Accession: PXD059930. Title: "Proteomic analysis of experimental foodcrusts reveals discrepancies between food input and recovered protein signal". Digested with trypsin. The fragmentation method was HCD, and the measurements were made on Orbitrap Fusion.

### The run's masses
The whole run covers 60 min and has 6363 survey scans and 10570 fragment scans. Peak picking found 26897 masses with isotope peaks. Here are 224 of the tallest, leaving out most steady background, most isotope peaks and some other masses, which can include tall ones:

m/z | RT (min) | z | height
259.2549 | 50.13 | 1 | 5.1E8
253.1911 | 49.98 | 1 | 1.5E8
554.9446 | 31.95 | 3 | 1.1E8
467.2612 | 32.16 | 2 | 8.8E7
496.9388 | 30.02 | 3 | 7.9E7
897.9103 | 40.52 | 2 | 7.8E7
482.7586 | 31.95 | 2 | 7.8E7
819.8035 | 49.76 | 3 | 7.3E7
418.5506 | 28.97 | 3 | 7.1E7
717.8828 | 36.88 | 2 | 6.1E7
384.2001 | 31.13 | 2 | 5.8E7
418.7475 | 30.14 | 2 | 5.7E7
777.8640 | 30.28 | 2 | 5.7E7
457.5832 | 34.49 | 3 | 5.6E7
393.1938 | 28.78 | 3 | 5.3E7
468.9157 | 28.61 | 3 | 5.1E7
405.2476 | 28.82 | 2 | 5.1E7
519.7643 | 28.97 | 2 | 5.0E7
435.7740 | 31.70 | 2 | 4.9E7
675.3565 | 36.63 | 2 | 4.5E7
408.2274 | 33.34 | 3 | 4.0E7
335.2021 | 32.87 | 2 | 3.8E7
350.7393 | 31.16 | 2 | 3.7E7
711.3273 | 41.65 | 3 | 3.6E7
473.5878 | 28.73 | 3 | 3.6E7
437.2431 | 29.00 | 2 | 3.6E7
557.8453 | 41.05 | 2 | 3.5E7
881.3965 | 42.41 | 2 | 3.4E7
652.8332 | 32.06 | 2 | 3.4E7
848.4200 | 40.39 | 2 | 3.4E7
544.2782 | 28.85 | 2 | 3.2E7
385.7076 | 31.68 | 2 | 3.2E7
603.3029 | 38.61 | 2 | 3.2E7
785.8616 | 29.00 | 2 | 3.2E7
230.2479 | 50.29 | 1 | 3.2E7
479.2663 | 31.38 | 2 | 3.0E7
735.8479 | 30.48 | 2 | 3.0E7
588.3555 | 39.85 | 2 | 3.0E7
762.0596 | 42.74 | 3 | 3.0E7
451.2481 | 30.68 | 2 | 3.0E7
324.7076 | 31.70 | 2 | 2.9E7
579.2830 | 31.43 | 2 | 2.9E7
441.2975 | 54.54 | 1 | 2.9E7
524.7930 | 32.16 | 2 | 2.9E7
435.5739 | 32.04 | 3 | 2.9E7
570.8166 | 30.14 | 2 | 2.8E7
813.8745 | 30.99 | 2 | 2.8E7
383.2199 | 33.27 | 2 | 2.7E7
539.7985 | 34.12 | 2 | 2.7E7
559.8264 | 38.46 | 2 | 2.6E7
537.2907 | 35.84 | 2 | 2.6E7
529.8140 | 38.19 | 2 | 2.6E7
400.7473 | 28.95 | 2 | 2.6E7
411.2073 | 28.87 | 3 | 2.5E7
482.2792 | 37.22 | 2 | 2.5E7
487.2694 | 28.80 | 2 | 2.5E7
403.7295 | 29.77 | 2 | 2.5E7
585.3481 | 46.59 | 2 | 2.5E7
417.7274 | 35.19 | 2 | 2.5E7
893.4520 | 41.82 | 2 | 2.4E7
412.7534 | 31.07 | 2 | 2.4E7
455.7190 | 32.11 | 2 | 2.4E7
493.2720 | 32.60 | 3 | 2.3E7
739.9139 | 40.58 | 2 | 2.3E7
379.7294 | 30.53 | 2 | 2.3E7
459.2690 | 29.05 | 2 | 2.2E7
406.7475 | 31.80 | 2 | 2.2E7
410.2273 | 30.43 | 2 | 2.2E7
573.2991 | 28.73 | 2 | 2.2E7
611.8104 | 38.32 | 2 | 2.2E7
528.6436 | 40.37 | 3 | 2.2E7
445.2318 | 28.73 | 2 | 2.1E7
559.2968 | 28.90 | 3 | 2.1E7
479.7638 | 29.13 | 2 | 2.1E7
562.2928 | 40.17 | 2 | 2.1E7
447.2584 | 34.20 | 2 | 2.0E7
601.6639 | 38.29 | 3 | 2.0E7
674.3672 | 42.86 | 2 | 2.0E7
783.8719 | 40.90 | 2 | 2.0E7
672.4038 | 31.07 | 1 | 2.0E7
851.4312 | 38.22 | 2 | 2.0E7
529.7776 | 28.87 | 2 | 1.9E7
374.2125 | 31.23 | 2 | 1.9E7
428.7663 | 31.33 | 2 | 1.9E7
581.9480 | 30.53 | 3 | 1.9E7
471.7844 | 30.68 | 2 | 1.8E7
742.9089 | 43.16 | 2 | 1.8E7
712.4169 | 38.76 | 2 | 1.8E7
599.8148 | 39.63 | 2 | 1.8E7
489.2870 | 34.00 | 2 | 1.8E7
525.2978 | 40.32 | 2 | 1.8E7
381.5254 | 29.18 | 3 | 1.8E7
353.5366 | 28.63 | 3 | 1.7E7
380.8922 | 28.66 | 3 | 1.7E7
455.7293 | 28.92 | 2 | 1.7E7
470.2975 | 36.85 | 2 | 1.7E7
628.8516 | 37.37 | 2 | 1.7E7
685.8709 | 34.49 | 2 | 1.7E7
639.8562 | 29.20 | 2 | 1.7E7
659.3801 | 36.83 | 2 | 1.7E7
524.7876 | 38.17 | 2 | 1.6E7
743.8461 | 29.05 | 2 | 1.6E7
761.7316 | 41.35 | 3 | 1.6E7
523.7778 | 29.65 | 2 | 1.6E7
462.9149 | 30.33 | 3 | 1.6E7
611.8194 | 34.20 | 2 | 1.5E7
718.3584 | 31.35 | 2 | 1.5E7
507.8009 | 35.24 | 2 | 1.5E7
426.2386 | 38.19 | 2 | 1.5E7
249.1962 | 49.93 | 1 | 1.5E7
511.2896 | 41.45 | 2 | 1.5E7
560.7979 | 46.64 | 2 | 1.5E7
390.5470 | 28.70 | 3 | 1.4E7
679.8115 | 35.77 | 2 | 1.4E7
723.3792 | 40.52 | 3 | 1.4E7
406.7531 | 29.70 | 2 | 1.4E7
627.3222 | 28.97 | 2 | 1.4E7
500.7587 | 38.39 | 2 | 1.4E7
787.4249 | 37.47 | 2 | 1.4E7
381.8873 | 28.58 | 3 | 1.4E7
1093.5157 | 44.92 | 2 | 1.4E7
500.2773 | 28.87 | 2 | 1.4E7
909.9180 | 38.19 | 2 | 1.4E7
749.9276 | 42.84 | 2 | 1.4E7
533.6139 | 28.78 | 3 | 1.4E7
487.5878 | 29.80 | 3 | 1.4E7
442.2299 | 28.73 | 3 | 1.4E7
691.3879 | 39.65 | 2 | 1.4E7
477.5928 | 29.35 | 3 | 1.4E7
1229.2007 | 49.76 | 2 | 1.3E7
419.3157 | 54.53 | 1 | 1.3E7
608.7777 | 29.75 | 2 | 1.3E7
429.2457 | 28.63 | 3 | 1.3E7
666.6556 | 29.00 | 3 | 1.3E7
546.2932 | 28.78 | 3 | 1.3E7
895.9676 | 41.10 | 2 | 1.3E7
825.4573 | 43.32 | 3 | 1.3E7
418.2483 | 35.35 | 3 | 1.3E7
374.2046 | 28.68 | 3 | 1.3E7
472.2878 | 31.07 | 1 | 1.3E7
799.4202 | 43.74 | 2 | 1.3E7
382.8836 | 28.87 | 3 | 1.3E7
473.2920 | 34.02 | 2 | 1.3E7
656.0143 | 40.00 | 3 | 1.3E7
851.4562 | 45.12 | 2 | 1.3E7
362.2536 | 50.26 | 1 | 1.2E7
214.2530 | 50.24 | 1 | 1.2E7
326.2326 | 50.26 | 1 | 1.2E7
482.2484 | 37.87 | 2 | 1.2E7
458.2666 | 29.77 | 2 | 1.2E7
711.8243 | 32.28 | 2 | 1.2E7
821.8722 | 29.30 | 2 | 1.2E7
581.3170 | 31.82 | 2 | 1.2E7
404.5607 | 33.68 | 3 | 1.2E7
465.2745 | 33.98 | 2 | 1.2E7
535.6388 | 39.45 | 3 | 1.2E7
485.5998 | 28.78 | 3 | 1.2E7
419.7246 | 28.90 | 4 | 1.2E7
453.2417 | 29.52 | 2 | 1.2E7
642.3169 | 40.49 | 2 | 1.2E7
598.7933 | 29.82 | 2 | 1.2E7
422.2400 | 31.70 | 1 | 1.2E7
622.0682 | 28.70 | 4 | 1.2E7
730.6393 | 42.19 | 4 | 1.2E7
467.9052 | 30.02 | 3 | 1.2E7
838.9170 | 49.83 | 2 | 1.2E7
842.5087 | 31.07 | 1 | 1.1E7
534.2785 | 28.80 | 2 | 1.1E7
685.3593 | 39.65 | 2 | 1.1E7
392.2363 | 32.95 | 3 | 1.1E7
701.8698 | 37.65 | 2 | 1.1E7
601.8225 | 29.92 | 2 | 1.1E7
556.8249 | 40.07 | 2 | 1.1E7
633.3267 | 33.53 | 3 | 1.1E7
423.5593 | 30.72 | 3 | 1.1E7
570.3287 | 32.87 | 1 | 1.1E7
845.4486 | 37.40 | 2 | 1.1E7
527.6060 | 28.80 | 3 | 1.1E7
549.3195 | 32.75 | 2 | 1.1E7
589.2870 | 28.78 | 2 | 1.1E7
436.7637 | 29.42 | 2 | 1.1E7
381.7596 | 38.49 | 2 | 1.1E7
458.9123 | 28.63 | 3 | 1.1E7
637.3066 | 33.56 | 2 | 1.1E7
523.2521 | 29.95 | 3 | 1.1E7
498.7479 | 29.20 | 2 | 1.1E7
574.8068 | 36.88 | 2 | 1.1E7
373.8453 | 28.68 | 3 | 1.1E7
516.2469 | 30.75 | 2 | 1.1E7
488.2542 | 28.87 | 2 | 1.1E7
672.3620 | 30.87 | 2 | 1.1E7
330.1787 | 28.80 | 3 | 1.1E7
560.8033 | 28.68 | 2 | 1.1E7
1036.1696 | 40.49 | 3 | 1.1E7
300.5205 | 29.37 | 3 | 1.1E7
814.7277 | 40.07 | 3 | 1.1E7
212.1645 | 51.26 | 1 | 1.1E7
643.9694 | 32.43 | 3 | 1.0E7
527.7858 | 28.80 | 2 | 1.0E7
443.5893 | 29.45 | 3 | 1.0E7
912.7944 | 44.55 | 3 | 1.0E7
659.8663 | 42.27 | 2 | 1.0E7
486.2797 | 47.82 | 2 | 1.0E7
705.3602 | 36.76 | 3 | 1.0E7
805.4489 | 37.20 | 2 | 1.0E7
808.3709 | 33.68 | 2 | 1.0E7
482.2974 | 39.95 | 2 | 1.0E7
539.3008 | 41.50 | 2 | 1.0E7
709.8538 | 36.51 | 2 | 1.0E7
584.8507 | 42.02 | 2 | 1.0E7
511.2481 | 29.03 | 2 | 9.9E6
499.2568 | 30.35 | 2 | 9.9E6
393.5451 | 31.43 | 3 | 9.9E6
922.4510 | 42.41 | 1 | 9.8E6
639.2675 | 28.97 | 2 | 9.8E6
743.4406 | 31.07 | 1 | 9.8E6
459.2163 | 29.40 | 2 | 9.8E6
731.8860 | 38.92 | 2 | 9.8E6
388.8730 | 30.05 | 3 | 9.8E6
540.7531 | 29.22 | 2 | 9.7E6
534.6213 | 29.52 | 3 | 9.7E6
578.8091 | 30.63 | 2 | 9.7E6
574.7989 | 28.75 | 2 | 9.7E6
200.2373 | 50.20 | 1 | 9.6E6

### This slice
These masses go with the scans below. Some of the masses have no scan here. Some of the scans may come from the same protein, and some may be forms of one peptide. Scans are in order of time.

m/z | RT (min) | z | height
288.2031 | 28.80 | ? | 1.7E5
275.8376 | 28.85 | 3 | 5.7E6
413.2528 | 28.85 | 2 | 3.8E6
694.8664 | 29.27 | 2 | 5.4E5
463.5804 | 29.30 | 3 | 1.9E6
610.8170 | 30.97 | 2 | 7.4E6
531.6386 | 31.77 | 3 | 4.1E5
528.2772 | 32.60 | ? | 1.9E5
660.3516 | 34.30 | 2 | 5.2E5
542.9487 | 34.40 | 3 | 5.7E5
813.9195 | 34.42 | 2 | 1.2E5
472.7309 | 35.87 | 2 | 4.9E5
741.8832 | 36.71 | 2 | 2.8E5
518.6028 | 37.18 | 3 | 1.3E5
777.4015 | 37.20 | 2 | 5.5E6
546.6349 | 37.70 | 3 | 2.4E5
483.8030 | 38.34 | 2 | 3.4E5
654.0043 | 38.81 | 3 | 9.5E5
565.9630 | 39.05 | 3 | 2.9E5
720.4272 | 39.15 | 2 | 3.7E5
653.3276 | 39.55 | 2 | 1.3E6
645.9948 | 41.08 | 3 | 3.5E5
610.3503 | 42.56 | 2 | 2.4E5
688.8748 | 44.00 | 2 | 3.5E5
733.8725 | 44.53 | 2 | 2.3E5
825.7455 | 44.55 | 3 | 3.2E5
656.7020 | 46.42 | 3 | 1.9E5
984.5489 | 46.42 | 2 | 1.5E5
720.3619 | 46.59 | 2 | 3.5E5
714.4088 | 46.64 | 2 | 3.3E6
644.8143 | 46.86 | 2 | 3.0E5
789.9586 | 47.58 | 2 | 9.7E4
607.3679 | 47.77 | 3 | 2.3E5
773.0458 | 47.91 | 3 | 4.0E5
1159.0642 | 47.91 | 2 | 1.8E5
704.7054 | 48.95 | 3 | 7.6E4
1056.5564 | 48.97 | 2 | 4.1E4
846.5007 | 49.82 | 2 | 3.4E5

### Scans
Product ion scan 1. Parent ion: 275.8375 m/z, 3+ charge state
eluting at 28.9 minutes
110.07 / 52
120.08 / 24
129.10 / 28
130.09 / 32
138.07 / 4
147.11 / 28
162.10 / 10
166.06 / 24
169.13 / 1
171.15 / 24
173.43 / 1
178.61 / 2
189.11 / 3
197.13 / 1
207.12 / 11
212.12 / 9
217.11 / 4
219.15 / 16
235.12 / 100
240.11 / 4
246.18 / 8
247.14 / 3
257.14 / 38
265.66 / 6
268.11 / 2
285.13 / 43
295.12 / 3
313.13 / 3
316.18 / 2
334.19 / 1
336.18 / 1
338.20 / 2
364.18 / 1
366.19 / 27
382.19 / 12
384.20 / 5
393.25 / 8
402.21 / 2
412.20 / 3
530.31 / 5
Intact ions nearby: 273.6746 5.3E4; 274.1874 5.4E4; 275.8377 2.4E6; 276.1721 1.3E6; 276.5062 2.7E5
Peak identities:
* 147.11 = y1
* 246.18 = y2
* 393.25 = y3
* 197.13 = y3++
* 530.31 = y4
* 265.66 = y4++
* 129.10 = y1-H2O
* 130.09 = y1-NH3
* 171.15 = a2
* 207.12 = internal-PH-CO
* 219.15 = internal-FV-CO
* 235.12 = internal-PH
* 247.14 = internal-FV
* 257.14 = internal-HF-CO
* 285.13 = internal-HF
* 334.19 = internal-VPH
* 382.19 = internal-PHF
* 384.20 = internal-HFV
* 110.07 = imm. H
* 120.08 = imm. F
Proposed sequence: VVPHFVK (confidence 98%)

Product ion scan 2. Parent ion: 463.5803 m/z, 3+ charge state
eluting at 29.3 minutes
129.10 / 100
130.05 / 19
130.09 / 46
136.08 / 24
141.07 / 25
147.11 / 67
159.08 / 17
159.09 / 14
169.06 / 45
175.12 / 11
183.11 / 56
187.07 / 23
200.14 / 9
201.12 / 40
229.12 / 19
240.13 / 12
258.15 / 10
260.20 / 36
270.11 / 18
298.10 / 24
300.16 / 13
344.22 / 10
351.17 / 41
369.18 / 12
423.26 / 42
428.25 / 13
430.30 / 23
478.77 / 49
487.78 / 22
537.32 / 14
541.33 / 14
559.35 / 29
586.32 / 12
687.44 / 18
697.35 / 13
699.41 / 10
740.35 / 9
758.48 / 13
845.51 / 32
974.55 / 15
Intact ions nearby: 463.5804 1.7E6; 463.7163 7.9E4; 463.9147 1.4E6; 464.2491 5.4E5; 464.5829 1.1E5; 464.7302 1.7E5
Peak identities:
* 147.11 = y1
* 260.20 = y2
* 430.30 = y4
* 559.35 = y5
* 687.44 = y6
* 344.22 = y6++
* 758.48 = y7
* 845.51 = y8
* 423.26 = y8++
* 974.55 = y9
* 487.78 = y9++
* 537.32 = y10++
* 187.07 = b2
* 129.10 = y1-H2O
* 130.09 = y1-NH3
* 541.33 = y5-H2O
* 478.77 = y9-H2O++
* 169.06 = b2-H2O
* 298.10 = b3-H2O
* 159.08 = a2
* 200.14 = internal-AK
* 201.12 = internal-EV-CO
* 229.12 = internal-EV
* 240.13 = internal-KE-H2O
* 258.15 = internal-KE
* 300.16 = internal-EGI
* 428.25 = internal-KEGI
Proposed sequence: EGEVESAKEGILK (confidence 99%)

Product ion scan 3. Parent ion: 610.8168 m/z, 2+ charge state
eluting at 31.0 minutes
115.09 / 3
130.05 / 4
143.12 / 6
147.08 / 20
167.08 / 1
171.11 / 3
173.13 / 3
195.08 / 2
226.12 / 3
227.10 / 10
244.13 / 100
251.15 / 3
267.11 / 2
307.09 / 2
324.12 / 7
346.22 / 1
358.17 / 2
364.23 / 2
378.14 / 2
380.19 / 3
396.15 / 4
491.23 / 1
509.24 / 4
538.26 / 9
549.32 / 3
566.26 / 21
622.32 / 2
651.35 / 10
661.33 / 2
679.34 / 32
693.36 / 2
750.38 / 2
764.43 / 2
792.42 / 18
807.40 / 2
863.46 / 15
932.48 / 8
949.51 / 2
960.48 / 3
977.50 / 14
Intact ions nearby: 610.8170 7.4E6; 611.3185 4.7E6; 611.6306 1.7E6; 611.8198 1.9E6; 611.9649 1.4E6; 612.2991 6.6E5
Peak identities:
* 147.08 = y1
* 244.13 = y2
* 358.17 = y3
* 171.11 = b2
* 566.26 = b5
* 679.34 = b6
* 792.42 = b7
* 863.46 = b8
* 977.50 = b9
* 130.05 = y1-NH3
* 226.12 = y2-H2O
* 227.10 = y2-NH3
* 661.33 = b6-H2O
* 960.48 = b9-NH3
* 143.12 = a2
* 538.26 = a5
* 651.35 = a6
* 764.43 = a7
* 949.51 = a9
* 251.15 = internal-HL
* 267.11 = internal-EH
* 364.23 = internal-HLI
* 378.14 = internal-EEH-H2O
* 380.19 = internal-EHL
* 396.15 = internal-EEH
* 509.24 = internal-EEHL
Proposed sequence: AVEEHLIANPQ (confidence 95%)

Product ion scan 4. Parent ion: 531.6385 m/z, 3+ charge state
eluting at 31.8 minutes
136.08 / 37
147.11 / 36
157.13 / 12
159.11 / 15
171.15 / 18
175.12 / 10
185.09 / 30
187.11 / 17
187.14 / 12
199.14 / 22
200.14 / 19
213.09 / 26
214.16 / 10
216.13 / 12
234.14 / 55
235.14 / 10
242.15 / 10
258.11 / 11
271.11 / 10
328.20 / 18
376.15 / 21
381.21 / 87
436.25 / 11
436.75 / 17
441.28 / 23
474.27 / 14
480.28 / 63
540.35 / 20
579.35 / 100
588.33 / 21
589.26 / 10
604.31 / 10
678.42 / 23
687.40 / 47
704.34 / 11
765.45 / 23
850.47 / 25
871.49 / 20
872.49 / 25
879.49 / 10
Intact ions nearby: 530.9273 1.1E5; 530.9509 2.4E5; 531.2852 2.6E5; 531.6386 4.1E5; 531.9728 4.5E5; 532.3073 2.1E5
Peak identities:
* 147.11 = y1
* 234.14 = y2
* 381.21 = y3
* 480.28 = y4
* 579.35 = y5
* 678.42 = y6
* 765.45 = y7
* 879.49 = y8
* 200.14 = b2
* 328.20 = b3
* 441.28 = b4
* 540.35 = b5
* 216.13 = y2-H2O
* 159.11 = internal-VS-CO
* 171.15 = internal-VV-CO
* 187.11 = internal-VS
* 199.14 = internal-VV
* 214.16 = internal-QI-CO
* 242.15 = internal-QI
Proposed sequence: AKQIVSSNSVVVFSK (confidence 99%)
Probably co-isolated: DPYVQEIAK (2+, m/z 531.78): b2 213.09, b3 376.15, y5 588.33, y6 687.40, y7 850.47

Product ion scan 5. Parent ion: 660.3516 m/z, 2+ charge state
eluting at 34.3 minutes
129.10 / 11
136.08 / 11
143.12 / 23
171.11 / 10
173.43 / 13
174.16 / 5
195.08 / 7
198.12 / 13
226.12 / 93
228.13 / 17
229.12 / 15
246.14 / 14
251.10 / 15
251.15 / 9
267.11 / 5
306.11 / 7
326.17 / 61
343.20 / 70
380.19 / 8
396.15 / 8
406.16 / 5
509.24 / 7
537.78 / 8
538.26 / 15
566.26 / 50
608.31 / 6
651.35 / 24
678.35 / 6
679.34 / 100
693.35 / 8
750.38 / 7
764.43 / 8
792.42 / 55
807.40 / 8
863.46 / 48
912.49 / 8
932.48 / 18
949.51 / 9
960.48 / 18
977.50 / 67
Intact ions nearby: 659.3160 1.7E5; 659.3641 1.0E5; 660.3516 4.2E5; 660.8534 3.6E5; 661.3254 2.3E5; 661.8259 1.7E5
Against scan 3, this peptide measures about 99.07 Da heavier. Shared peaks include that scan's b2, b5, b6, b7, b8 and b9. Shifted by that mass: scan 3's y1 to 246.14 (y2 here), y2 to 343.20 (y3 here).
Peak identities:
* 246.14 = y2
* 343.20 = y3
* 171.11 = b2
* 566.26 = b5
* 679.34 = b6
* 792.42 = b7
* 863.46 = b8
* 977.50 = b9
* 537.78 = b10++
* 228.13 = y2-H2O
* 229.12 = y2-NH3
* 326.17 = y3-NH3
* 960.48 = b9-NH3
* 143.12 = a2
* 538.26 = a5
* 764.43 = a7
* 949.51 = a9
* 651.35 = precursor-H2O++
* 198.12 = internal-PQ-CO
* 226.12 = internal-PQ
* 251.15 = internal-HL
* 267.11 = internal-EH
* 380.19 = internal-EHL
* 396.15 = internal-EEH
* 509.24 = internal-EEHL
Proposed sequence: AVEEHLIANPQV (confidence 99%)

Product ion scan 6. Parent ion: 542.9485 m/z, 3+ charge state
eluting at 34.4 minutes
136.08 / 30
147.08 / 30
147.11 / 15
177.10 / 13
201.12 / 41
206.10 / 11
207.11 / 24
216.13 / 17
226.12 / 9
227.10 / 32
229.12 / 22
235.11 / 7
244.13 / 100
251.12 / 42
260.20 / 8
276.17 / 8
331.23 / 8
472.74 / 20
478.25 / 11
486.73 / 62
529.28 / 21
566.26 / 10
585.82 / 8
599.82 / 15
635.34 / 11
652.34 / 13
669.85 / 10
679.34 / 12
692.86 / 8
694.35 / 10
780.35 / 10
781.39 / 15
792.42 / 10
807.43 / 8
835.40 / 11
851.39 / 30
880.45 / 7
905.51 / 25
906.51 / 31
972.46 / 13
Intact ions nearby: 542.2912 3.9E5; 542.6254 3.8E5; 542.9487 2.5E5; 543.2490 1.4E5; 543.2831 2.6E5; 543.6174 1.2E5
Against scan 3, the neutral mass is about 406.20 Da heavier. The peaks in common include scan 3's y1 and y2. Shifted by that mass: that scan's b5 to 972.46 (b8 here).
Peak identities:
* 147.08 = y1
* 244.13 = y2
* 478.25 = b4
* 835.40 = b7
* 972.46 = b8
* 486.73 = b8++
* 599.82 = b10++
* 635.34 = b11++
* 226.12 = y2-H2O
* 227.10 = y2-NH3
* 251.12 = a2
* 201.12 = internal-VE-CO
* 229.12 = internal-VE
* 276.17 = internal-FK
Proposed sequence: MFKAVEEHLIANPQ (confidence 99%)

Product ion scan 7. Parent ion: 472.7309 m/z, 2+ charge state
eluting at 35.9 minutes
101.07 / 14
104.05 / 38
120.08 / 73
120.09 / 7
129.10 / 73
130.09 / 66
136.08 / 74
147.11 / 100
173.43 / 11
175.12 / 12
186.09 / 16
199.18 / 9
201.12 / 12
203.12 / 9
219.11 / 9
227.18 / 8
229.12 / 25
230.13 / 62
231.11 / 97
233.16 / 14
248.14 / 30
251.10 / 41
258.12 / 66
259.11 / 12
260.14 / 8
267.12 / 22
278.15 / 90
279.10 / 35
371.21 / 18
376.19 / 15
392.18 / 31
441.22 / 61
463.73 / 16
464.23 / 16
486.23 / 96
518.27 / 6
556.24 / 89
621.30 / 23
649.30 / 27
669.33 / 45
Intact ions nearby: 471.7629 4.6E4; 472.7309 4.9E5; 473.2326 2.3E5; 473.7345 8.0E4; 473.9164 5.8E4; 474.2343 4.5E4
Peak identities: none
Proposed sequence: unknown

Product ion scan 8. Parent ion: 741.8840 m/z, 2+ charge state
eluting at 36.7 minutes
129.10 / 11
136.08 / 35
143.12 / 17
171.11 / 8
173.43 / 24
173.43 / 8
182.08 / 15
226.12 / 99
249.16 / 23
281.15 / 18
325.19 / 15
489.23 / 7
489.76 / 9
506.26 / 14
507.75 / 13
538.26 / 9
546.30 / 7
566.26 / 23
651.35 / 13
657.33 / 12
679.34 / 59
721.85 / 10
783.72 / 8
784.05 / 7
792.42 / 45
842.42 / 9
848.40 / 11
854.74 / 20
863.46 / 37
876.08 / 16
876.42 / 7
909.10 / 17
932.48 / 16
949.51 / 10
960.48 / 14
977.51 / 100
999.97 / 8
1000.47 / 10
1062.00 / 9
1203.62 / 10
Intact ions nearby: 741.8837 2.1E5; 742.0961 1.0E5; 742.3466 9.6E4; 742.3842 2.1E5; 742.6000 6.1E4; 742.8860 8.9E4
Relative to scan 5, the neutral mass is about 163.06 Da heavier. Shared peaks include scan 5's b2, b5, b6, b7, b8 and b9. Moved by the same mass: scan 5's y3 to 506.26 (y4 here).
Peak identities:
* 182.08 = y1
* 281.15 = y2
* 506.26 = y4
* 171.11 = b2
* 566.26 = b5
* 679.34 = b6
* 792.42 = b7
* 863.46 = b8
* 977.51 = b9
* 651.35 = b12++
* 489.23 = y4-NH3
* 960.48 = b9-NH3
* 143.12 = a2
* 538.26 = a5
* 949.51 = a9
* 226.12 = internal-PQ
* 325.19 = internal-PQV
* 136.08 = imm. Y
Proposed sequence: AVEEHLIANPQVY (confidence 99%)

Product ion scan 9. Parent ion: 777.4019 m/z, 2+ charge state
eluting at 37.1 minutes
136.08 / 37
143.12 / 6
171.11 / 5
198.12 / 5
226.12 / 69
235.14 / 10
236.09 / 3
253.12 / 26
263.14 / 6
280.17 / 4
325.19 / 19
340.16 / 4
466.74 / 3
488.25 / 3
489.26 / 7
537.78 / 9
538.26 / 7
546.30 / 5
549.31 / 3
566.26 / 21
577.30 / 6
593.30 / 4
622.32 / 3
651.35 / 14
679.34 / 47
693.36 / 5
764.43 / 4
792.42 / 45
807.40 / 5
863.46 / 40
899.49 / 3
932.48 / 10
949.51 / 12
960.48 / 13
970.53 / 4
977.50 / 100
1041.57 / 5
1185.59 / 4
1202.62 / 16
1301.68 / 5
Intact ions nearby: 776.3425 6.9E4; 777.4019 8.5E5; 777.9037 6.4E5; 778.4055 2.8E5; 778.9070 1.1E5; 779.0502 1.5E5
Relative to scan 8, this peptide measures about 71.04 Da heavier. Recurring here: scan 8's b2, b5, b6, b7, b8, b9 and b12++. Moved by the same mass: that scan's y1 to 253.12 (y2 here), y4 to 577.30 (y5 here).
Peak identities:
* 253.12 = y2
* 577.30 = y5
* 171.11 = b2
* 566.26 = b5
* 679.34 = b6
* 792.42 = b7
* 863.46 = b8
* 977.50 = b9
* 489.26 = b9++
* 537.78 = b10++
* 1202.62 = b11
* 1301.68 = b12
* 651.35 = b12++
* 960.48 = b9-NH3
* 1185.59 = b11-NH3
* 593.30 = b11-NH3++
* 143.12 = a2
* 538.26 = a5
* 764.43 = a7
* 949.51 = a9
* 198.12 = internal-PQ-CO
* 226.12 = internal-PQ
* 235.14 = internal-VY-CO
* 263.14 = internal-VY
* 325.19 = internal-PQV
* 340.16 = internal-NPQ
* 488.25 = internal-PQVY
* 136.08 = imm. Y
Proposed sequence: AVEEHLIANPQVYA (confidence 99%)

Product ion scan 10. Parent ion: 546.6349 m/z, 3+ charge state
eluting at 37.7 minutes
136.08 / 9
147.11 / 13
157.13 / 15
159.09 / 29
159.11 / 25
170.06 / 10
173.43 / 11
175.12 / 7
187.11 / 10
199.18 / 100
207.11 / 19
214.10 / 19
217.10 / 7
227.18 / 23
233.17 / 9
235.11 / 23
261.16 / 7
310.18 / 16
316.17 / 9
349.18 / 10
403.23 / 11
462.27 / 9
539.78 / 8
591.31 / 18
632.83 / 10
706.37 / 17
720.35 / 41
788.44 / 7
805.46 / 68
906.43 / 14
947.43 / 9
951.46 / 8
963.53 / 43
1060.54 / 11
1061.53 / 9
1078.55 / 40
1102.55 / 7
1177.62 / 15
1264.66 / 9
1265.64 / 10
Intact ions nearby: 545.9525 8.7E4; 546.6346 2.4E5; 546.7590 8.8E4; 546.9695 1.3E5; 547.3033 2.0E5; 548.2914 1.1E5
Peak identities:
* 147.11 = y1
* 310.18 = y2
* 805.46 = y6
* 403.23 = y6++
* 963.53 = y8
* 1078.55 = y9
* 539.78 = y9++
* 1177.62 = y10
* 1264.66 = y11
* 632.83 = y11++
* 706.37 = y12++
* 227.18 = b2
* 1060.54 = y9-H2O
* 1061.53 = y9-NH3
* 199.18 = a2
* 159.11 = internal-SV-CO
* 187.11 = internal-SV
* 207.11 = internal-FS-CO
* 217.10 = internal-FS-H2O
* 233.17 = internal-IF-CO
* 235.11 = internal-FS
* 261.16 = internal-IF
* 136.08 = imm. Y
Proposed sequence: IIFSVDGTPIREYK (confidence 99%)

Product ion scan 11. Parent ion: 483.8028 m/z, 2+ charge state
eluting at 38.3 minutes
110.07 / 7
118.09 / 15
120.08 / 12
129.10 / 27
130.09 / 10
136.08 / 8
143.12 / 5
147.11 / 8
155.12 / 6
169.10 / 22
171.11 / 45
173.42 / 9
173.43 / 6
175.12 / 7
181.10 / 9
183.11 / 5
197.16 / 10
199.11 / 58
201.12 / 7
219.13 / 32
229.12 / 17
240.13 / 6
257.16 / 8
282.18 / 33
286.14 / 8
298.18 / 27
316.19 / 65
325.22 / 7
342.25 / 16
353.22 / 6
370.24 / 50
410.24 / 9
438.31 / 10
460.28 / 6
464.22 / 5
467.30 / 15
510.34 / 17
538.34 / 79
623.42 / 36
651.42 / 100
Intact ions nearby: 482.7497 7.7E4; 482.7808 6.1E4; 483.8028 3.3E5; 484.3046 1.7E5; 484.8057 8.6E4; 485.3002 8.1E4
Peak identities:
* 118.09 = y1
* 219.13 = y2
* 316.19 = y3
* 257.16 = b3
* 370.24 = b4
* 467.30 = b5
* 538.34 = b6
* 651.42 = b7
* 201.12 = y2-H2O
* 298.18 = y3-H2O
* 169.10 = b2-NH3
* 240.13 = b3-NH3
* 353.22 = b4-NH3
* 342.25 = a4
* 510.34 = a6
* 623.42 = a7
* 171.11 = internal-PT-CO
* 181.10 = internal-PT-H2O
* 199.11 = internal-PT
* 282.18 = internal-AIP
Proposed sequence: KGAIPALPTV (confidence 99%)

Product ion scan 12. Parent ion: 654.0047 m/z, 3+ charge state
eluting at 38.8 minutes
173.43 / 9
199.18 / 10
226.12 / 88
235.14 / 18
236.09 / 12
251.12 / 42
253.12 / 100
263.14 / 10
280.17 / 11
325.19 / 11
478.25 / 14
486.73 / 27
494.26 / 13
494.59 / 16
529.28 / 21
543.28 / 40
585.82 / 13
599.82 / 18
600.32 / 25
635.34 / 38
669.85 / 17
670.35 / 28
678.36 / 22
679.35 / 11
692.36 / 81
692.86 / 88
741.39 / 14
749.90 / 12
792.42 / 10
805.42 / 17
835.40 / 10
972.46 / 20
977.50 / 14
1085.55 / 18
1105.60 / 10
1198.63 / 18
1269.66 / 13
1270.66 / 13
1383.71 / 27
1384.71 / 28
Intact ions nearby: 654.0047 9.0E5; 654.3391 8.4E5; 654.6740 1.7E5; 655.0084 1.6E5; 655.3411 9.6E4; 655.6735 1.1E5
Against scan 6, the neutral mass is about 333.17 Da heavier. Shared peaks include that scan's b4, b7, b8, b8++, b10++ and b11++.
Peak identities:
* 253.12 = y2
* 478.25 = b4
* 835.40 = b7
* 972.46 = b8
* 486.73 = b8++
* 1085.55 = b9
* 543.28 = b9++
* 1198.63 = b10
* 599.82 = b10++
* 1269.66 = b11
* 635.34 = b11++
* 1383.71 = b12
* 692.36 = b12++
* 251.12 = a2
* 226.12 = internal-PQ
* 235.14 = internal-VY-CO
* 263.14 = internal-VY
* 325.19 = internal-PQV
* 600.32 = b10++ M+1
* 692.86 = b12++ M+1
* 1270.66 = b11 M+1
* 1384.71 = b12 M+1
Proposed sequence: MFKAVEEHLIANPQVYA (confidence 95%)

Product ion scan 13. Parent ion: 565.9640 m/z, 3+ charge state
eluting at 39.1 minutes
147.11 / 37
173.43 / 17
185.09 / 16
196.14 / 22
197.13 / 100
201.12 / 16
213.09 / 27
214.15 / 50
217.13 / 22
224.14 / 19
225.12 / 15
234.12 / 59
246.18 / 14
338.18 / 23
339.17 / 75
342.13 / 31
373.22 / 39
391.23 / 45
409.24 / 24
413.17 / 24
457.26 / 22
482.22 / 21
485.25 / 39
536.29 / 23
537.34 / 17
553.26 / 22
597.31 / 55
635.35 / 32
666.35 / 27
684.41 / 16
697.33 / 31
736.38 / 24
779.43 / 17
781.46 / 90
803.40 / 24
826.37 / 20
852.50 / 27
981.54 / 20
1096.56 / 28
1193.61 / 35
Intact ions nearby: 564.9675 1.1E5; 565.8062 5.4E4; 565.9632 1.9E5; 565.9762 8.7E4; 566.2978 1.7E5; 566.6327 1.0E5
Peak identities:
* 147.11 = y1
* 246.18 = y2
* 409.24 = y3
* 537.34 = y4
* 684.41 = y5
* 781.46 = y6
* 391.23 = y6++
* 852.50 = y7
* 981.54 = y8
* 1096.56 = y9
* 1193.61 = y10
* 597.31 = y10++
* 224.14 = b2-H2O
* 225.12 = b2-NH3
* 338.18 = b3-H2O
* 339.17 = b3-NH3
* 485.25 = b4-H2O
* 697.33 = b6-H2O
* 826.37 = b7-H2O
* 214.15 = a2
* 185.09 = internal-PD-CO
* 213.09 = internal-PD
* 342.13 = internal-PDE
* 373.22 = internal-PFK
* 413.17 = internal-PDEA
* 536.29 = internal-PFKY
* 635.35 = internal-PFKYV
Proposed sequence: QINFPDEAPFKYVK (confidence 99%)

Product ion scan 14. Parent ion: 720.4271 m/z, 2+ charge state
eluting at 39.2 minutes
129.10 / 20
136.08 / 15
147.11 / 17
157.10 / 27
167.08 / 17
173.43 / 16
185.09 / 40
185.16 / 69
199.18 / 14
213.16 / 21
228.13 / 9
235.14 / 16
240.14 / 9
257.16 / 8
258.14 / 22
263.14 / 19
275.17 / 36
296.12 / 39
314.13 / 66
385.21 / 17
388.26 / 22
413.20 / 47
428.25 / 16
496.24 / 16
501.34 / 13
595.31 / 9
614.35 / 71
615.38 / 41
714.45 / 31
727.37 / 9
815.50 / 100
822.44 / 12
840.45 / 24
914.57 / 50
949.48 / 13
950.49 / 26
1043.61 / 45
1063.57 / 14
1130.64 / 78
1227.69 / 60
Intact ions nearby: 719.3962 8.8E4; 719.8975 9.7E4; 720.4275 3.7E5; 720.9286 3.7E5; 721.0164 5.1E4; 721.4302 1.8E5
Peak identities:
* 147.11 = y1
* 275.17 = y2
* 388.26 = y3
* 501.34 = y4
* 615.38 = y5
* 714.45 = y6
* 815.50 = y7
* 914.57 = y8
* 1043.61 = y9
* 1130.64 = y10
* 1227.69 = y11
* 614.35 = y11++
* 213.16 = b2
* 129.10 = y1-H2O
* 257.16 = y2-H2O
* 258.14 = y2-NH3
* 185.16 = a2
* 157.10 = internal-PS-CO
* 167.08 = internal-PS-H2O
* 185.09 = internal-PS
* 228.13 = internal-NL
* 296.12 = internal-PSE-H2O
* 314.13 = internal-PSE
* 413.20 = internal-VPSE
* 428.25 = internal-TVNL
Proposed sequence: IVPSEVTVNLIQK (confidence 99%)

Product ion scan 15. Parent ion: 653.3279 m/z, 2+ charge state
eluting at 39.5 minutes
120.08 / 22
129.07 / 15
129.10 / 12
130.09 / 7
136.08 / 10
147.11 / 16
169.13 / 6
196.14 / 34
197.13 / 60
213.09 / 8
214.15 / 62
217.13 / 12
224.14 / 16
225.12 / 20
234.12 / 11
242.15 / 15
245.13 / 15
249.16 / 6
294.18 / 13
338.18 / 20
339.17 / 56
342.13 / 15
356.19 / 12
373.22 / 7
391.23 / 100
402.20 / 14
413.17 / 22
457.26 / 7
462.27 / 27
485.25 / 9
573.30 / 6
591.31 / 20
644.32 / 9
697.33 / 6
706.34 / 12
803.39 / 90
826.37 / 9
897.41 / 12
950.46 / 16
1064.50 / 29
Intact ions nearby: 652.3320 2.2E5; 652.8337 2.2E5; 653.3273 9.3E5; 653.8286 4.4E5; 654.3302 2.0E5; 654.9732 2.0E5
Relative to scan 13, this peptide measures about 390.23 Da lighter. The peaks in common include scan 13's y1. Shifted by that mass: scan 13's y5 to 294.18 (y2 here), y6 to 391.23 (y3 here), y7 to 462.27 (y4 here), y8 to 591.31 (y5 here), y9 to 706.34 (y6 here).
Peak identities:
* 147.11 = y1
* 294.18 = y2
* 391.23 = y3
* 462.27 = y4
* 591.31 = y5
* 706.34 = y6
* 803.39 = y7
* 402.20 = y7++
* 950.46 = y8
* 1064.50 = y9
* 242.15 = b2
* 356.19 = b3
* 129.10 = y1-H2O
* 130.09 = y1-NH3
* 373.22 = y3-H2O
* 573.30 = y5-H2O
* 224.14 = b2-H2O
* 225.12 = b2-NH3
* 338.18 = b3-H2O
* 339.17 = b3-NH3
* 485.25 = b4-H2O
* 697.33 = b6-H2O
* 826.37 = b7-H2O
* 897.41 = b8-H2O
* 214.15 = a2
* 644.32 = precursor-H2O++
* 213.09 = internal-PD
* 217.13 = internal-FP-CO
* 245.13 = internal-FP
* 342.13 = internal-PDE
* 413.17 = internal-PDEA
* 120.08 = imm. F
Proposed sequence: QINFPDEAPFK (confidence 99%)

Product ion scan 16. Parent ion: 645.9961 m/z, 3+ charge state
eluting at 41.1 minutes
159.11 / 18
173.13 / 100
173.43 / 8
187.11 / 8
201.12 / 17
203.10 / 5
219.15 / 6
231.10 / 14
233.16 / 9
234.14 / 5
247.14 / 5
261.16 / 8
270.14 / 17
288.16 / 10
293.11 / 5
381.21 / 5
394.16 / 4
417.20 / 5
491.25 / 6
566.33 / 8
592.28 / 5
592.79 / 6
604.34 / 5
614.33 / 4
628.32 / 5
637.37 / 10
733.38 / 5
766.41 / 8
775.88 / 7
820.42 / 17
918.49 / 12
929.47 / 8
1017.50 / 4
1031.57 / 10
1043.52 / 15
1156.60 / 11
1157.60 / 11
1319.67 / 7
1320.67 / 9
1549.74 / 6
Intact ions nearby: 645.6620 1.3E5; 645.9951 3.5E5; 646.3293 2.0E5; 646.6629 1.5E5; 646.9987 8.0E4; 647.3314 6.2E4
Peak identities:
* 234.14 = y2
* 381.21 = y3
* 566.33 = y5
* 637.37 = y6
* 766.41 = y7
* 929.47 = y8
* 1043.52 = y9
* 1156.60 = y10
* 1319.67 = y11
* 1549.74 = y13
* 201.12 = b2
* 288.16 = b3
* 270.14 = b3-H2O
* 173.13 = a2
* 159.11 = internal-SV-CO
* 187.11 = internal-SV
* 203.10 = internal-TE-CO
* 231.10 = internal-TE
* 293.11 = internal-EY
* 394.16 = internal-TEY
* 417.20 = internal-SVTE
* 1157.60 = y10 M+1
* 1320.67 = y11 M+1
Proposed sequence: SISVTEYLNYEAGKFSK (confidence 99%)

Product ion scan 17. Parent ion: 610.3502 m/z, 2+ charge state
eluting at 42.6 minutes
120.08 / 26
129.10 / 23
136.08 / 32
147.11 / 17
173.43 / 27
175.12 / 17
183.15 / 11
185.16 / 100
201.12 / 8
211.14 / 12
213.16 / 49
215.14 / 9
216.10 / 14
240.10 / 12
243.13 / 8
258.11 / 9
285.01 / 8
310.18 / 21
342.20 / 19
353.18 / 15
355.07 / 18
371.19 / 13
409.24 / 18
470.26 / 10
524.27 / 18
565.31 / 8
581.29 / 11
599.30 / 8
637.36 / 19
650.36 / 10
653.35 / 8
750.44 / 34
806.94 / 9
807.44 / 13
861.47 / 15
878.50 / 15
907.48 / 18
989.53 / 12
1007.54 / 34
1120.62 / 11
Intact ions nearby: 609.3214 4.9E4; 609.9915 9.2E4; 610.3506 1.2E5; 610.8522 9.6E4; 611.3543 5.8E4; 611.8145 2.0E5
Peak identities:
* 147.11 = y1
* 310.18 = y2
* 409.24 = y3
* 524.27 = y4
* 637.36 = y5
* 750.44 = y6
* 878.50 = y7
* 1007.54 = y8
* 1120.62 = y9
* 213.16 = b2
* 342.20 = b3
* 470.26 = b4
* 129.10 = y1-H2O
* 861.47 = y7-NH3
* 989.53 = y8-H2O
* 185.16 = a2
* 215.14 = internal-LE-CO
* 240.10 = internal-EQ-H2O
* 243.13 = internal-LE
* 258.11 = internal-EQ
* 353.18 = internal-LEQ-H2O
* 371.19 = internal-LEQ
* 136.08 = imm. Y
Proposed sequence: VLEQLLDVYK (confidence 50%) / VIEQLLDVYK (confidence 50%)
The I/L forms fit the peaks equally well.

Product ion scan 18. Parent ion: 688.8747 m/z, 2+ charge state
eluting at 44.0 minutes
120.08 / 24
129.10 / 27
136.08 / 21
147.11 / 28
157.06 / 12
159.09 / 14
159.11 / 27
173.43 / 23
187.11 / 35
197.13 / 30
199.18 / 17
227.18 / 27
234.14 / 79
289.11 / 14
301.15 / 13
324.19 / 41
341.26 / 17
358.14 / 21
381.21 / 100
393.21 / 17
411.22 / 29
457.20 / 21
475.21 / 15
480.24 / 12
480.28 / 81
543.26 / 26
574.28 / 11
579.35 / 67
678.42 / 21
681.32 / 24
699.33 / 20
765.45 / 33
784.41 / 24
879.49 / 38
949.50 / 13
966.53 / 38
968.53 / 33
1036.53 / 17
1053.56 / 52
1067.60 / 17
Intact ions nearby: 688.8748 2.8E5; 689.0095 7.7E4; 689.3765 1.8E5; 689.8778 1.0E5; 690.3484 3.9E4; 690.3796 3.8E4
Relative to scan 4, this peptide measures about 216.16 Da lighter. The peaks in common include scan 4's y1, y2, y3, y4, y5, y6, y7 and y8. Moved by the same mass: scan 4's b5 to 324.19 (b3 here).
Peak identities:
* 147.11 = y1
* 234.14 = y2
* 381.21 = y3
* 480.28 = y4
* 579.35 = y5
* 678.42 = y6
* 765.45 = y7
* 879.49 = y8
* 966.53 = y9
* 1053.56 = y10
* 324.19 = b3
* 411.22 = b4
* 699.33 = b7
* 129.10 = y1-H2O
* 949.50 = y9-NH3
* 1036.53 = y10-NH3
* 393.21 = b4-H2O
* 480.24 = b5-H2O
* 681.32 = b7-H2O
* 197.13 = a2
* 159.11 = internal-VS-CO
* 187.11 = internal-VS
* 289.11 = internal-SSN
* 301.15 = internal-NSV
* 120.08 = imm. F
Proposed sequence: (-17.03)-QIVSSNSVVVFSK (confidence 99%)

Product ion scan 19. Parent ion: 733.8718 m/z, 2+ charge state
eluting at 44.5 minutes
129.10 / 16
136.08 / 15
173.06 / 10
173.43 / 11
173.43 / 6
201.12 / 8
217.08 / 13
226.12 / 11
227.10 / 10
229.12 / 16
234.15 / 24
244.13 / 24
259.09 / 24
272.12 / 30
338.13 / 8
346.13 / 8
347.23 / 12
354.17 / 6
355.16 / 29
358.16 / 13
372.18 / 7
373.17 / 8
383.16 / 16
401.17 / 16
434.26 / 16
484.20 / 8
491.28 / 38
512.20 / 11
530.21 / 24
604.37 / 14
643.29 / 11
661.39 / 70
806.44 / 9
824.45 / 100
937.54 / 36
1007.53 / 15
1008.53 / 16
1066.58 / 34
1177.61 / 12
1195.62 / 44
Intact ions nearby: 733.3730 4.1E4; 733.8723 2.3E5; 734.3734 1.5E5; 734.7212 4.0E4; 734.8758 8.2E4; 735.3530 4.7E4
Peak identities: none
Proposed sequence: no peptide assigned

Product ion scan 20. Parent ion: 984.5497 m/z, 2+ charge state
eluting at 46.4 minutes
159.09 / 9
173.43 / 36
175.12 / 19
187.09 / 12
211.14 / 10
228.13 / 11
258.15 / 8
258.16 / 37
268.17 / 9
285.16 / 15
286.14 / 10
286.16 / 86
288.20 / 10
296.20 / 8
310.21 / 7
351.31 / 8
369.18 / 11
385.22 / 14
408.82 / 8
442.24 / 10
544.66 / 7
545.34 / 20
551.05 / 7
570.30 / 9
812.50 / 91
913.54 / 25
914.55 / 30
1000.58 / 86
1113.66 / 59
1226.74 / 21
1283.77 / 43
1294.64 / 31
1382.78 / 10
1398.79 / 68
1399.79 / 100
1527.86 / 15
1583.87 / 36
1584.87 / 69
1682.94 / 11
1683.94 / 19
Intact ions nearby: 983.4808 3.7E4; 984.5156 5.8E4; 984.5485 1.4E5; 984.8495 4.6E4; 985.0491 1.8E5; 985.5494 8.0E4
Peak identities:
* 175.12 = y1
* 288.20 = y2
* 545.34 = y5
* 812.50 = y8
* 913.54 = y9
* 1000.58 = y10
* 1113.66 = y11
* 1226.74 = y12
* 1283.77 = y13
* 1398.79 = y14
* 1583.87 = y16
* 1682.94 = y17
* 286.16 = b2
* 385.22 = b3
* 442.24 = b4
* 570.30 = b5
* 258.16 = a2
* 258.15 = internal-AVS
* 268.17 = internal-PAV
* 285.16 = internal-VGQ
* 286.14 = internal-N(+0.98)GL
* 159.09 = imm. W
* 1399.79 = y14 M+1
* 1683.94 = y17 M+1
Proposed sequence: VWVGQN(+0.98)GLLSTPAVSAVIR (confidence 99%)

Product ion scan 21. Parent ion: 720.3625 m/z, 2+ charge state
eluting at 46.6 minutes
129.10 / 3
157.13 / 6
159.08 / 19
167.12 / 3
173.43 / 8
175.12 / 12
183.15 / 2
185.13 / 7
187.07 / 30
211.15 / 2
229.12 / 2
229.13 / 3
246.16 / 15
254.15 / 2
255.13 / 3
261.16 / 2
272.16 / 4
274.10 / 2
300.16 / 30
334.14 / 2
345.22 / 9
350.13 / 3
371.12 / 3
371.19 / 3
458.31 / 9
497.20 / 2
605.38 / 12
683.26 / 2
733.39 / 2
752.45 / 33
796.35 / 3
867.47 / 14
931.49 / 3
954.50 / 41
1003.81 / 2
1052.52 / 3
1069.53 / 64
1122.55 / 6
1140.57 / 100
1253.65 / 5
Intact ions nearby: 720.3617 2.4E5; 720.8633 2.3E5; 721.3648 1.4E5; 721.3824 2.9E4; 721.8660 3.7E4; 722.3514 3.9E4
Peak identities:
* 175.12 = y1
* 246.16 = y2
* 345.22 = y3
* 458.31 = y4
* 605.38 = y5
* 752.45 = y6
* 867.47 = y7
* 954.50 = y8
* 1069.53 = y9
* 1140.57 = y10
* 1253.65 = y11
* 187.07 = b2
* 300.16 = b3
* 371.19 = b4
* 229.13 = y2-NH3
* 1122.55 = y10-H2O
* 159.08 = a2
* 272.16 = a3
* 157.13 = internal-AI-CO
* 185.13 = internal-AI
* 261.16 = internal-FL
* 274.10 = internal-ADS
* 350.13 = internal-SDF
* 497.20 = internal-SDFF
Proposed sequence: DAIADSDFFLVAR (confidence 99%)

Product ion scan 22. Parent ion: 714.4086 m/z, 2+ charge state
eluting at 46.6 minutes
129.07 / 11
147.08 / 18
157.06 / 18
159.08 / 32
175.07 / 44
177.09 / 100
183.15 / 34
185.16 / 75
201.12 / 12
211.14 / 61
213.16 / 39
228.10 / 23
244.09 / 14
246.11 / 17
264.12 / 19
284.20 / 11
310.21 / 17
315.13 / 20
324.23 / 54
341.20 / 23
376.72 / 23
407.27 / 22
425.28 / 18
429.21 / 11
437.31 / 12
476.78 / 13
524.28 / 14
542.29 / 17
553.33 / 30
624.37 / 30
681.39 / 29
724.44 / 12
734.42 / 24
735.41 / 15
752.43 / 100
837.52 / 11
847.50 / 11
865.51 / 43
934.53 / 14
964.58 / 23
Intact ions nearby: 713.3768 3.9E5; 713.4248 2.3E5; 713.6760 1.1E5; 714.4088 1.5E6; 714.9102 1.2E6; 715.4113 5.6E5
Peak identities:
* 177.09 = y2
* 264.12 = y3
* 213.16 = b2
* 310.21 = b3
* 964.58 = b10
* 159.08 = y2-H2O
* 246.11 = y3-H2O
* 185.16 = a2
* 324.23 = internal-PLL
* 425.28 = internal-PLLT
* 553.33 = internal-PLLTQ
* 624.37 = internal-PLLTQA
Proposed sequence: LVPLLTQAGALSSSA (confidence 90%)

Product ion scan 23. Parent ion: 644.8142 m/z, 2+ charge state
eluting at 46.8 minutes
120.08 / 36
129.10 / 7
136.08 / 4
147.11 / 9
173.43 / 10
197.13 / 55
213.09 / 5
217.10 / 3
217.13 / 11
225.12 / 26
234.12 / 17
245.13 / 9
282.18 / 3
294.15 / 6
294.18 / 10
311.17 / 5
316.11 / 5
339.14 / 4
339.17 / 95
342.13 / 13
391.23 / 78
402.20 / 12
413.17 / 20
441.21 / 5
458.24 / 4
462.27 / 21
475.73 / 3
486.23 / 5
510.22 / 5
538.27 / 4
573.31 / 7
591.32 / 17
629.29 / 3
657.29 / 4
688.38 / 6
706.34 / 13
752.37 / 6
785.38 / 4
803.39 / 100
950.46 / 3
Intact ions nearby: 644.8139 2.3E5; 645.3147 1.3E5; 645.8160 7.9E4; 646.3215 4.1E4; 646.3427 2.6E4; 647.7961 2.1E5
Compared with scan 15, the neutral mass is about 17.03 Da lighter. Recurring here: scan 15's y2, y3, y4, y5, y6, y7, y7++ and y8. Moved by the same mass: scan 15's b2 to 225.12, b3 to 339.17.
Peak identities:
* 147.11 = y1
* 294.18 = y2
* 391.23 = y3
* 462.27 = y4
* 591.32 = y5
* 706.34 = y6
* 803.39 = y7
* 402.20 = y7++
* 950.46 = y8
* 475.73 = y8++
* 225.12 = b2
* 339.17 = b3
* 486.23 = b4
* 129.10 = y1-H2O
* 573.31 = y5-H2O
* 785.38 = y7-H2O
* 197.13 = a2
* 311.17 = a3
* 458.24 = a4
* 213.09 = internal-PD
* 217.13 = internal-FP-CO
* 245.13 = internal-FP
* 316.11 = internal-DEA
* 342.13 = internal-PDE
* 413.17 = internal-PDEA
* 510.22 = internal-PDEAP
* 657.29 = internal-PDEAPF
* 120.08 = imm. F
Proposed sequence: (-17.03)-QINFPDEAPFK (confidence 99%)

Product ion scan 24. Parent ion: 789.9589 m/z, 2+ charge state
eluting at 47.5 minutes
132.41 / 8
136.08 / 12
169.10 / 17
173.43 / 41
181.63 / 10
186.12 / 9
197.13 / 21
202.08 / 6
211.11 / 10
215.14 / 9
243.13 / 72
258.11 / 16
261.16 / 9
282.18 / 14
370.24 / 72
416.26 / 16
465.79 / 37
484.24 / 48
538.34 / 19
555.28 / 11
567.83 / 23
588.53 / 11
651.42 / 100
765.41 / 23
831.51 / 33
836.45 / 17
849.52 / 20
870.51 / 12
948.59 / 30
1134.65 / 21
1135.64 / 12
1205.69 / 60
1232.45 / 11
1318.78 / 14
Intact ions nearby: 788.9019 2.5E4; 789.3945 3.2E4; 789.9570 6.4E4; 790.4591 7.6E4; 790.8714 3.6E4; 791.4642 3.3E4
Against scan 11, this peptide measures about 612.31 Da heavier. Recurring here: scan 11's b4, b6 and b7.
Peak identities:
* 186.12 = b2
* 370.24 = b4
* 538.34 = b6
* 651.42 = b7
* 849.52 = b9
* 948.59 = b10
* 1134.65 = b12
* 567.83 = b12++
* 1205.69 = b13
* 1318.78 = b14
* 243.13 = y2-H2O
* 169.10 = b2-NH3
* 831.51 = b9-H2O
* 416.26 = b9-H2O++
* 465.79 = b10-H2O++
* 258.11 = internal-ADA
* 282.18 = internal-AIP
* 484.24 = internal-PTVAD
* 555.28 = internal-PTVADA
Proposed sequence: KGAIPALPTVADALEL (confidence 99%)

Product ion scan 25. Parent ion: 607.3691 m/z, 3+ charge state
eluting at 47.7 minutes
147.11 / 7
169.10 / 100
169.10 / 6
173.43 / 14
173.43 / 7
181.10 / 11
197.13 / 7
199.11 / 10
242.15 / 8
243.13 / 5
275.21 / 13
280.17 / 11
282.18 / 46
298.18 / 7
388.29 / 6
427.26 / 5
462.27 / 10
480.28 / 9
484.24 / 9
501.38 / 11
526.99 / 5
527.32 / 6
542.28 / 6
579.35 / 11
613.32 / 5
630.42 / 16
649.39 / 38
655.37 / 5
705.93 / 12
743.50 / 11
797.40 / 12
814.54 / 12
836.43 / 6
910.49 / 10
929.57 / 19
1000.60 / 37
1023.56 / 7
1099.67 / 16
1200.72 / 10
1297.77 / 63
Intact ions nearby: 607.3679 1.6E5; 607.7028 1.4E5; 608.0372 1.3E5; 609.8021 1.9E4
Peak identities:
* 147.11 = y1
* 275.21 = y2
* 388.29 = y3
* 501.38 = y4
* 630.42 = y5
* 743.50 = y6
* 814.54 = y7
* 929.57 = y8
* 1000.60 = y9
* 1099.67 = y10
* 1200.72 = y11
* 1297.77 = y12
* 649.39 = y12++
* 705.93 = y13++
* 526.99 = y15+++
* 242.15 = b3
* 169.10 = internal-PA
* 181.10 = internal-PT-H2O
* 199.11 = internal-PT
* 243.13 = internal-LE
* 280.17 = internal-PTV-H2O
* 282.18 = internal-AIP
* 298.18 = internal-PTV
* 427.26 = internal-ALEL
* 480.28 = internal-PALPT
* 484.24 = internal-PTVAD
* 579.35 = internal-PALPTV
* 527.32 = y15+++ M+1
Proposed sequence: GAIPALPTVADALELIKK (confidence 99%)

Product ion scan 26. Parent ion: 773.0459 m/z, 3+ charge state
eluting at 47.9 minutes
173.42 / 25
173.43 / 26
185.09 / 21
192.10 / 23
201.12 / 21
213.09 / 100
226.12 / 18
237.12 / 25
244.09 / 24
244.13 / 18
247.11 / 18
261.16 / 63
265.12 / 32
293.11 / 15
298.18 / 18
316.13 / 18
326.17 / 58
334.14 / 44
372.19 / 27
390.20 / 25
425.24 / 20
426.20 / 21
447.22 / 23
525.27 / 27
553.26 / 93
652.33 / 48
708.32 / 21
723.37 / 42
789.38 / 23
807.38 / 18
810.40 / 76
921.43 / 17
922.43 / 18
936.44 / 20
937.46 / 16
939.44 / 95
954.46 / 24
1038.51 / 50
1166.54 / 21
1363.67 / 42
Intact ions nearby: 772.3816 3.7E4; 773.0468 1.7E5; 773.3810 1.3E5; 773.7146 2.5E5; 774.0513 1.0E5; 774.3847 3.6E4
Peak identities:
* 261.16 = y2
* 390.20 = y3
* 553.26 = y4
* 652.33 = y5
* 723.37 = y6
* 810.40 = y7
* 939.44 = y8
* 1038.51 = y9
* 1363.67 = y12
* 265.12 = b2
* 708.32 = b7
* 807.38 = b8
* 954.46 = b9
* 1166.54 = b11
* 244.13 = y2-NH3
* 372.19 = y3-H2O
* 921.43 = y8-H2O
* 247.11 = b2-H2O
* 334.14 = b3-H2O
* 447.22 = b4-H2O
* 789.38 = b8-H2O
* 936.44 = b9-H2O
* 237.12 = a2
* 185.09 = internal-PD-CO
* 201.12 = internal-SI
* 213.09 = internal-PD
* 244.09 = internal-EN
* 293.11 = internal-YE
* 326.17 = internal-PDI
* 425.24 = internal-PDIV
* 922.43 = y8-H2O M+1
Proposed sequence: YTSIAGDVFPDIVESAVYENK (confidence 99%)

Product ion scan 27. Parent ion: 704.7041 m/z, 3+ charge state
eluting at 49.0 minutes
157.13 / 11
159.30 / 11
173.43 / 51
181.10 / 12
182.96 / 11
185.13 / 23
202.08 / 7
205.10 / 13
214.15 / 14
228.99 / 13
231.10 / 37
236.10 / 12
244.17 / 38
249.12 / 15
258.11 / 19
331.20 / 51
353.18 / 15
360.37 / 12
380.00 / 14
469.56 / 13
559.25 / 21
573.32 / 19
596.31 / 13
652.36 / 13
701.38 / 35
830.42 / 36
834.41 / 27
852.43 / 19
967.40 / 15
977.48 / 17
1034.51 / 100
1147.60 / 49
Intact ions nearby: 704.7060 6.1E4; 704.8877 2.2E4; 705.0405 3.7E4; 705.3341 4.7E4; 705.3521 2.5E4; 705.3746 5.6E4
Peak identities:
* 244.17 = y2
* 331.20 = y3
* 573.32 = y5
* 701.38 = y6
* 830.42 = y7
* 977.48 = y8
* 1034.51 = y9
* 1147.60 = y10
* 185.13 = b2
* 596.31 = b5
* 852.43 = b7
* 834.41 = b7-H2O
* 157.13 = a2
* 205.10 = internal-GF
* 249.12 = internal-TF
* 258.11 = internal-EQ
Proposed sequence: LATFYQQILGFEQIESPK (confidence 99%)

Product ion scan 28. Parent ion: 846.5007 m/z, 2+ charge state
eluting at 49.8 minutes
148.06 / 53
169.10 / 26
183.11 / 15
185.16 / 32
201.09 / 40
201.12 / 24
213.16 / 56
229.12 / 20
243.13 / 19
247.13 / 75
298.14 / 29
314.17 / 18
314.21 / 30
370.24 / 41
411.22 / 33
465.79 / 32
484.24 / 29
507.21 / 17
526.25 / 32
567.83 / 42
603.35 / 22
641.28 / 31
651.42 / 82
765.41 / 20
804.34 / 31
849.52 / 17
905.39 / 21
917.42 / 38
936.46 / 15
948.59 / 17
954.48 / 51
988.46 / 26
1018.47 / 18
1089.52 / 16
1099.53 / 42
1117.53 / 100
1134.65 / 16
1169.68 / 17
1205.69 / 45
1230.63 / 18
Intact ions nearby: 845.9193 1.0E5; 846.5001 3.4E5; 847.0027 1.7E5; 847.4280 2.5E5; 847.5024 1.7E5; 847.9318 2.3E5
Compared with scan 24, the neutral mass is about 113.08 Da heavier. The peaks in common include scan 24's b4, b7, b9, b10, b12, b12++ and b13.
Peak identities:
* 370.24 = b4
* 651.42 = b7
* 849.52 = b9
* 948.59 = b10
* 1134.65 = b12
* 567.83 = b12++
* 1205.69 = b13
* 603.35 = b13++
* 169.10 = b2-NH3
* 465.79 = b10-H2O++
* 314.17 = internal-ALE
* 484.24 = internal-PTVAD
Proposed sequence: KGAIPALPTVADALELI (confidence 80%)

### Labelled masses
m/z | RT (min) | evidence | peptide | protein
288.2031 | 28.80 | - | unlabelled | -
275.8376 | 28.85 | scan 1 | VVPHFVK | Bet v I/Major latex protein domain-containing protein (A0A0J8C0U2)
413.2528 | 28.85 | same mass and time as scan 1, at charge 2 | VVPHFVK | Bet v I/Major latex protein domain-containing protein (A0A0J8C0U2)
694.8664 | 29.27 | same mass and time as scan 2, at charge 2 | EGEVESAKEGILK | Bet v I/Major latex protein domain-containing protein (A0A0J8C0U2)
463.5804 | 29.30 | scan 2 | EGEVESAKEGILK | Bet v I/Major latex protein domain-containing protein (A0A0J8C0U2)
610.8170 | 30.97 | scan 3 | AVEEHLIANPQ | Bet v I/Major latex protein domain-containing protein (A0A0J8C0U2)
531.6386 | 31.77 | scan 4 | AKQIVSSNSVVVFSK | Glutaredoxin domain-containing protein (A0A0J8B7W0)
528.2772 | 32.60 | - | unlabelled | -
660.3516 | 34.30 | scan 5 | AVEEHLIANPQV | Bet v I/Major latex protein domain-containing protein (A0A0J8C0U2)
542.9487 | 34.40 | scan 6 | MFKAVEEHLIANPQ | Bet v I/Major latex protein domain-containing protein (A0A0J8C0U2)
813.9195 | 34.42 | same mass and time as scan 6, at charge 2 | MFKAVEEHLIANPQ | Bet v I/Major latex protein domain-containing protein (A0A0J8C0U2)
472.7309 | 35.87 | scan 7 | unlabelled | -
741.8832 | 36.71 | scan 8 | AVEEHLIANPQVY | Bet v I/Major latex protein domain-containing protein (A0A0J8C0U2)
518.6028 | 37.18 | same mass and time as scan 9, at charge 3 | AVEEHLIANPQVYA | Bet v I/Major latex protein domain-containing protein (A0A0J8C0U2)
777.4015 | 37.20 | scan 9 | AVEEHLIANPQVYA | Bet v I/Major latex protein domain-containing protein (A0A0J8C0U2)
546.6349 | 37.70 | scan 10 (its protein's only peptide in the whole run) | IIFSVDGTPIREYK | Xyloglucan endotransglucosylase/hydrolase (A0A0J8B1S3) (rests on one peptide)
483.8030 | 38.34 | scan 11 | KGAIPALPTV | fructokinase (Q42645)
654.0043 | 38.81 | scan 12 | MFKAVEEHLIANPQVYA | Bet v I/Major latex protein domain-containing protein (A0A0J8C0U2)
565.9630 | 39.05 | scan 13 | QINFPDEAPFKYVK | Bet v I/Major latex protein domain-containing protein (A0A0J8C0U2)
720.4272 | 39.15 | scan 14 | IVPSEVTVNLIQK | adenylate kinase (A0A0J8CVA6)
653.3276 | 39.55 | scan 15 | QINFPDEAPFK | Bet v I/Major latex protein domain-containing protein (A0A0J8C0U2)
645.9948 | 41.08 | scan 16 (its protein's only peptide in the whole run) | SISVTEYLNYEAGKFSK | methionine--tRNA ligase (A0A0J8CS27) (rests on one peptide)
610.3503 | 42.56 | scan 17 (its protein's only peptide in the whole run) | VLEQLLDVYK (I or L uncertain) | aldehyde dehydrogenase (NAD(+)) (A0A0J8B5V0) (rests on one peptide)
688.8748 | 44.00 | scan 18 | (-17.03)-QIVSSNSVVVFSK | Glutaredoxin domain-containing protein (A0A0J8B7W0)
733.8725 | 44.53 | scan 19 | unlabelled | -
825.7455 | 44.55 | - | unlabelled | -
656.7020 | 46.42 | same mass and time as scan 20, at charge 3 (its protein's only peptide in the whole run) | VWVGQN(+0.98)GLLSTPAVSAVIR | pgm (rests on one peptide)
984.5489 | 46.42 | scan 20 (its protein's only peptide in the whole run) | VWVGQN(+0.98)GLLSTPAVSAVIR | pgm (rests on one peptide)
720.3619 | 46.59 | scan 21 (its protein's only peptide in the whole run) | DAIADSDFFLVAR | Isocitrate lyase (A0A0J8B593) (rests on one peptide)
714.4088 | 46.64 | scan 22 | LVPLLTQAGALSSSA | Glutaredoxin domain-containing protein (A0A0J8B7W0)
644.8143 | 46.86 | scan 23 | (-17.03)-QINFPDEAPFK | Bet v I/Major latex protein domain-containing protein (A0A0J8C0U2)
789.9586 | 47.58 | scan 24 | KGAIPALPTVADALEL | fructokinase (Q42645)
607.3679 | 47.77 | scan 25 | GAIPALPTVADALELIKK | fructokinase (Q42645)
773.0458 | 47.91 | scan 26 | YTSIAGDVFPDIVESAVYENK | Bet v I/Major latex protein domain-containing protein (A0A0J8C0U2)
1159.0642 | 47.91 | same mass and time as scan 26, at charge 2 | YTSIAGDVFPDIVESAVYENK | Bet v I/Major latex protein domain-containing protein (A0A0J8C0U2)
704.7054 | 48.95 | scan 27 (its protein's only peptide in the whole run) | LATFYQQILGFEQIESPK | VOC domain-containing protein (A0A0J8E5W2) (rests on one peptide)
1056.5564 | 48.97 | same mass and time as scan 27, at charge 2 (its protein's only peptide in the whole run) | LATFYQQILGFEQIESPK | VOC domain-containing protein (A0A0J8E5W2) (rests on one peptide)
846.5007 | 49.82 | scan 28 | KGAIPALPTVADALELI (uncertain) | fructokinase (Q42645), if the peptide is right

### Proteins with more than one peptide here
- Scans 1, 2, 3, 5, 6, 8, 9, 12, 13, 15, 23 and 26: 11 peptides of Bet v I/Major latex protein domain-containing protein (BVRB_7g165090, A0A0J8C0U2). These scans cover residues 35-41, 58-71, 86-106 and 132-161 of its 161 residues.
- Scans 4, 18 and 22: 3 peptides of Glutaredoxin domain-containing protein (BVRB_004200, A0A0J8B7W0). These scans cover residues 6-20 and 92-106 of its 106 residues.
- Scans 11, 24 and 25: 3 peptides of fructokinase (Q42645). These scans cover residues 310-328 of its 331 residues. Scan 28 may belong here too.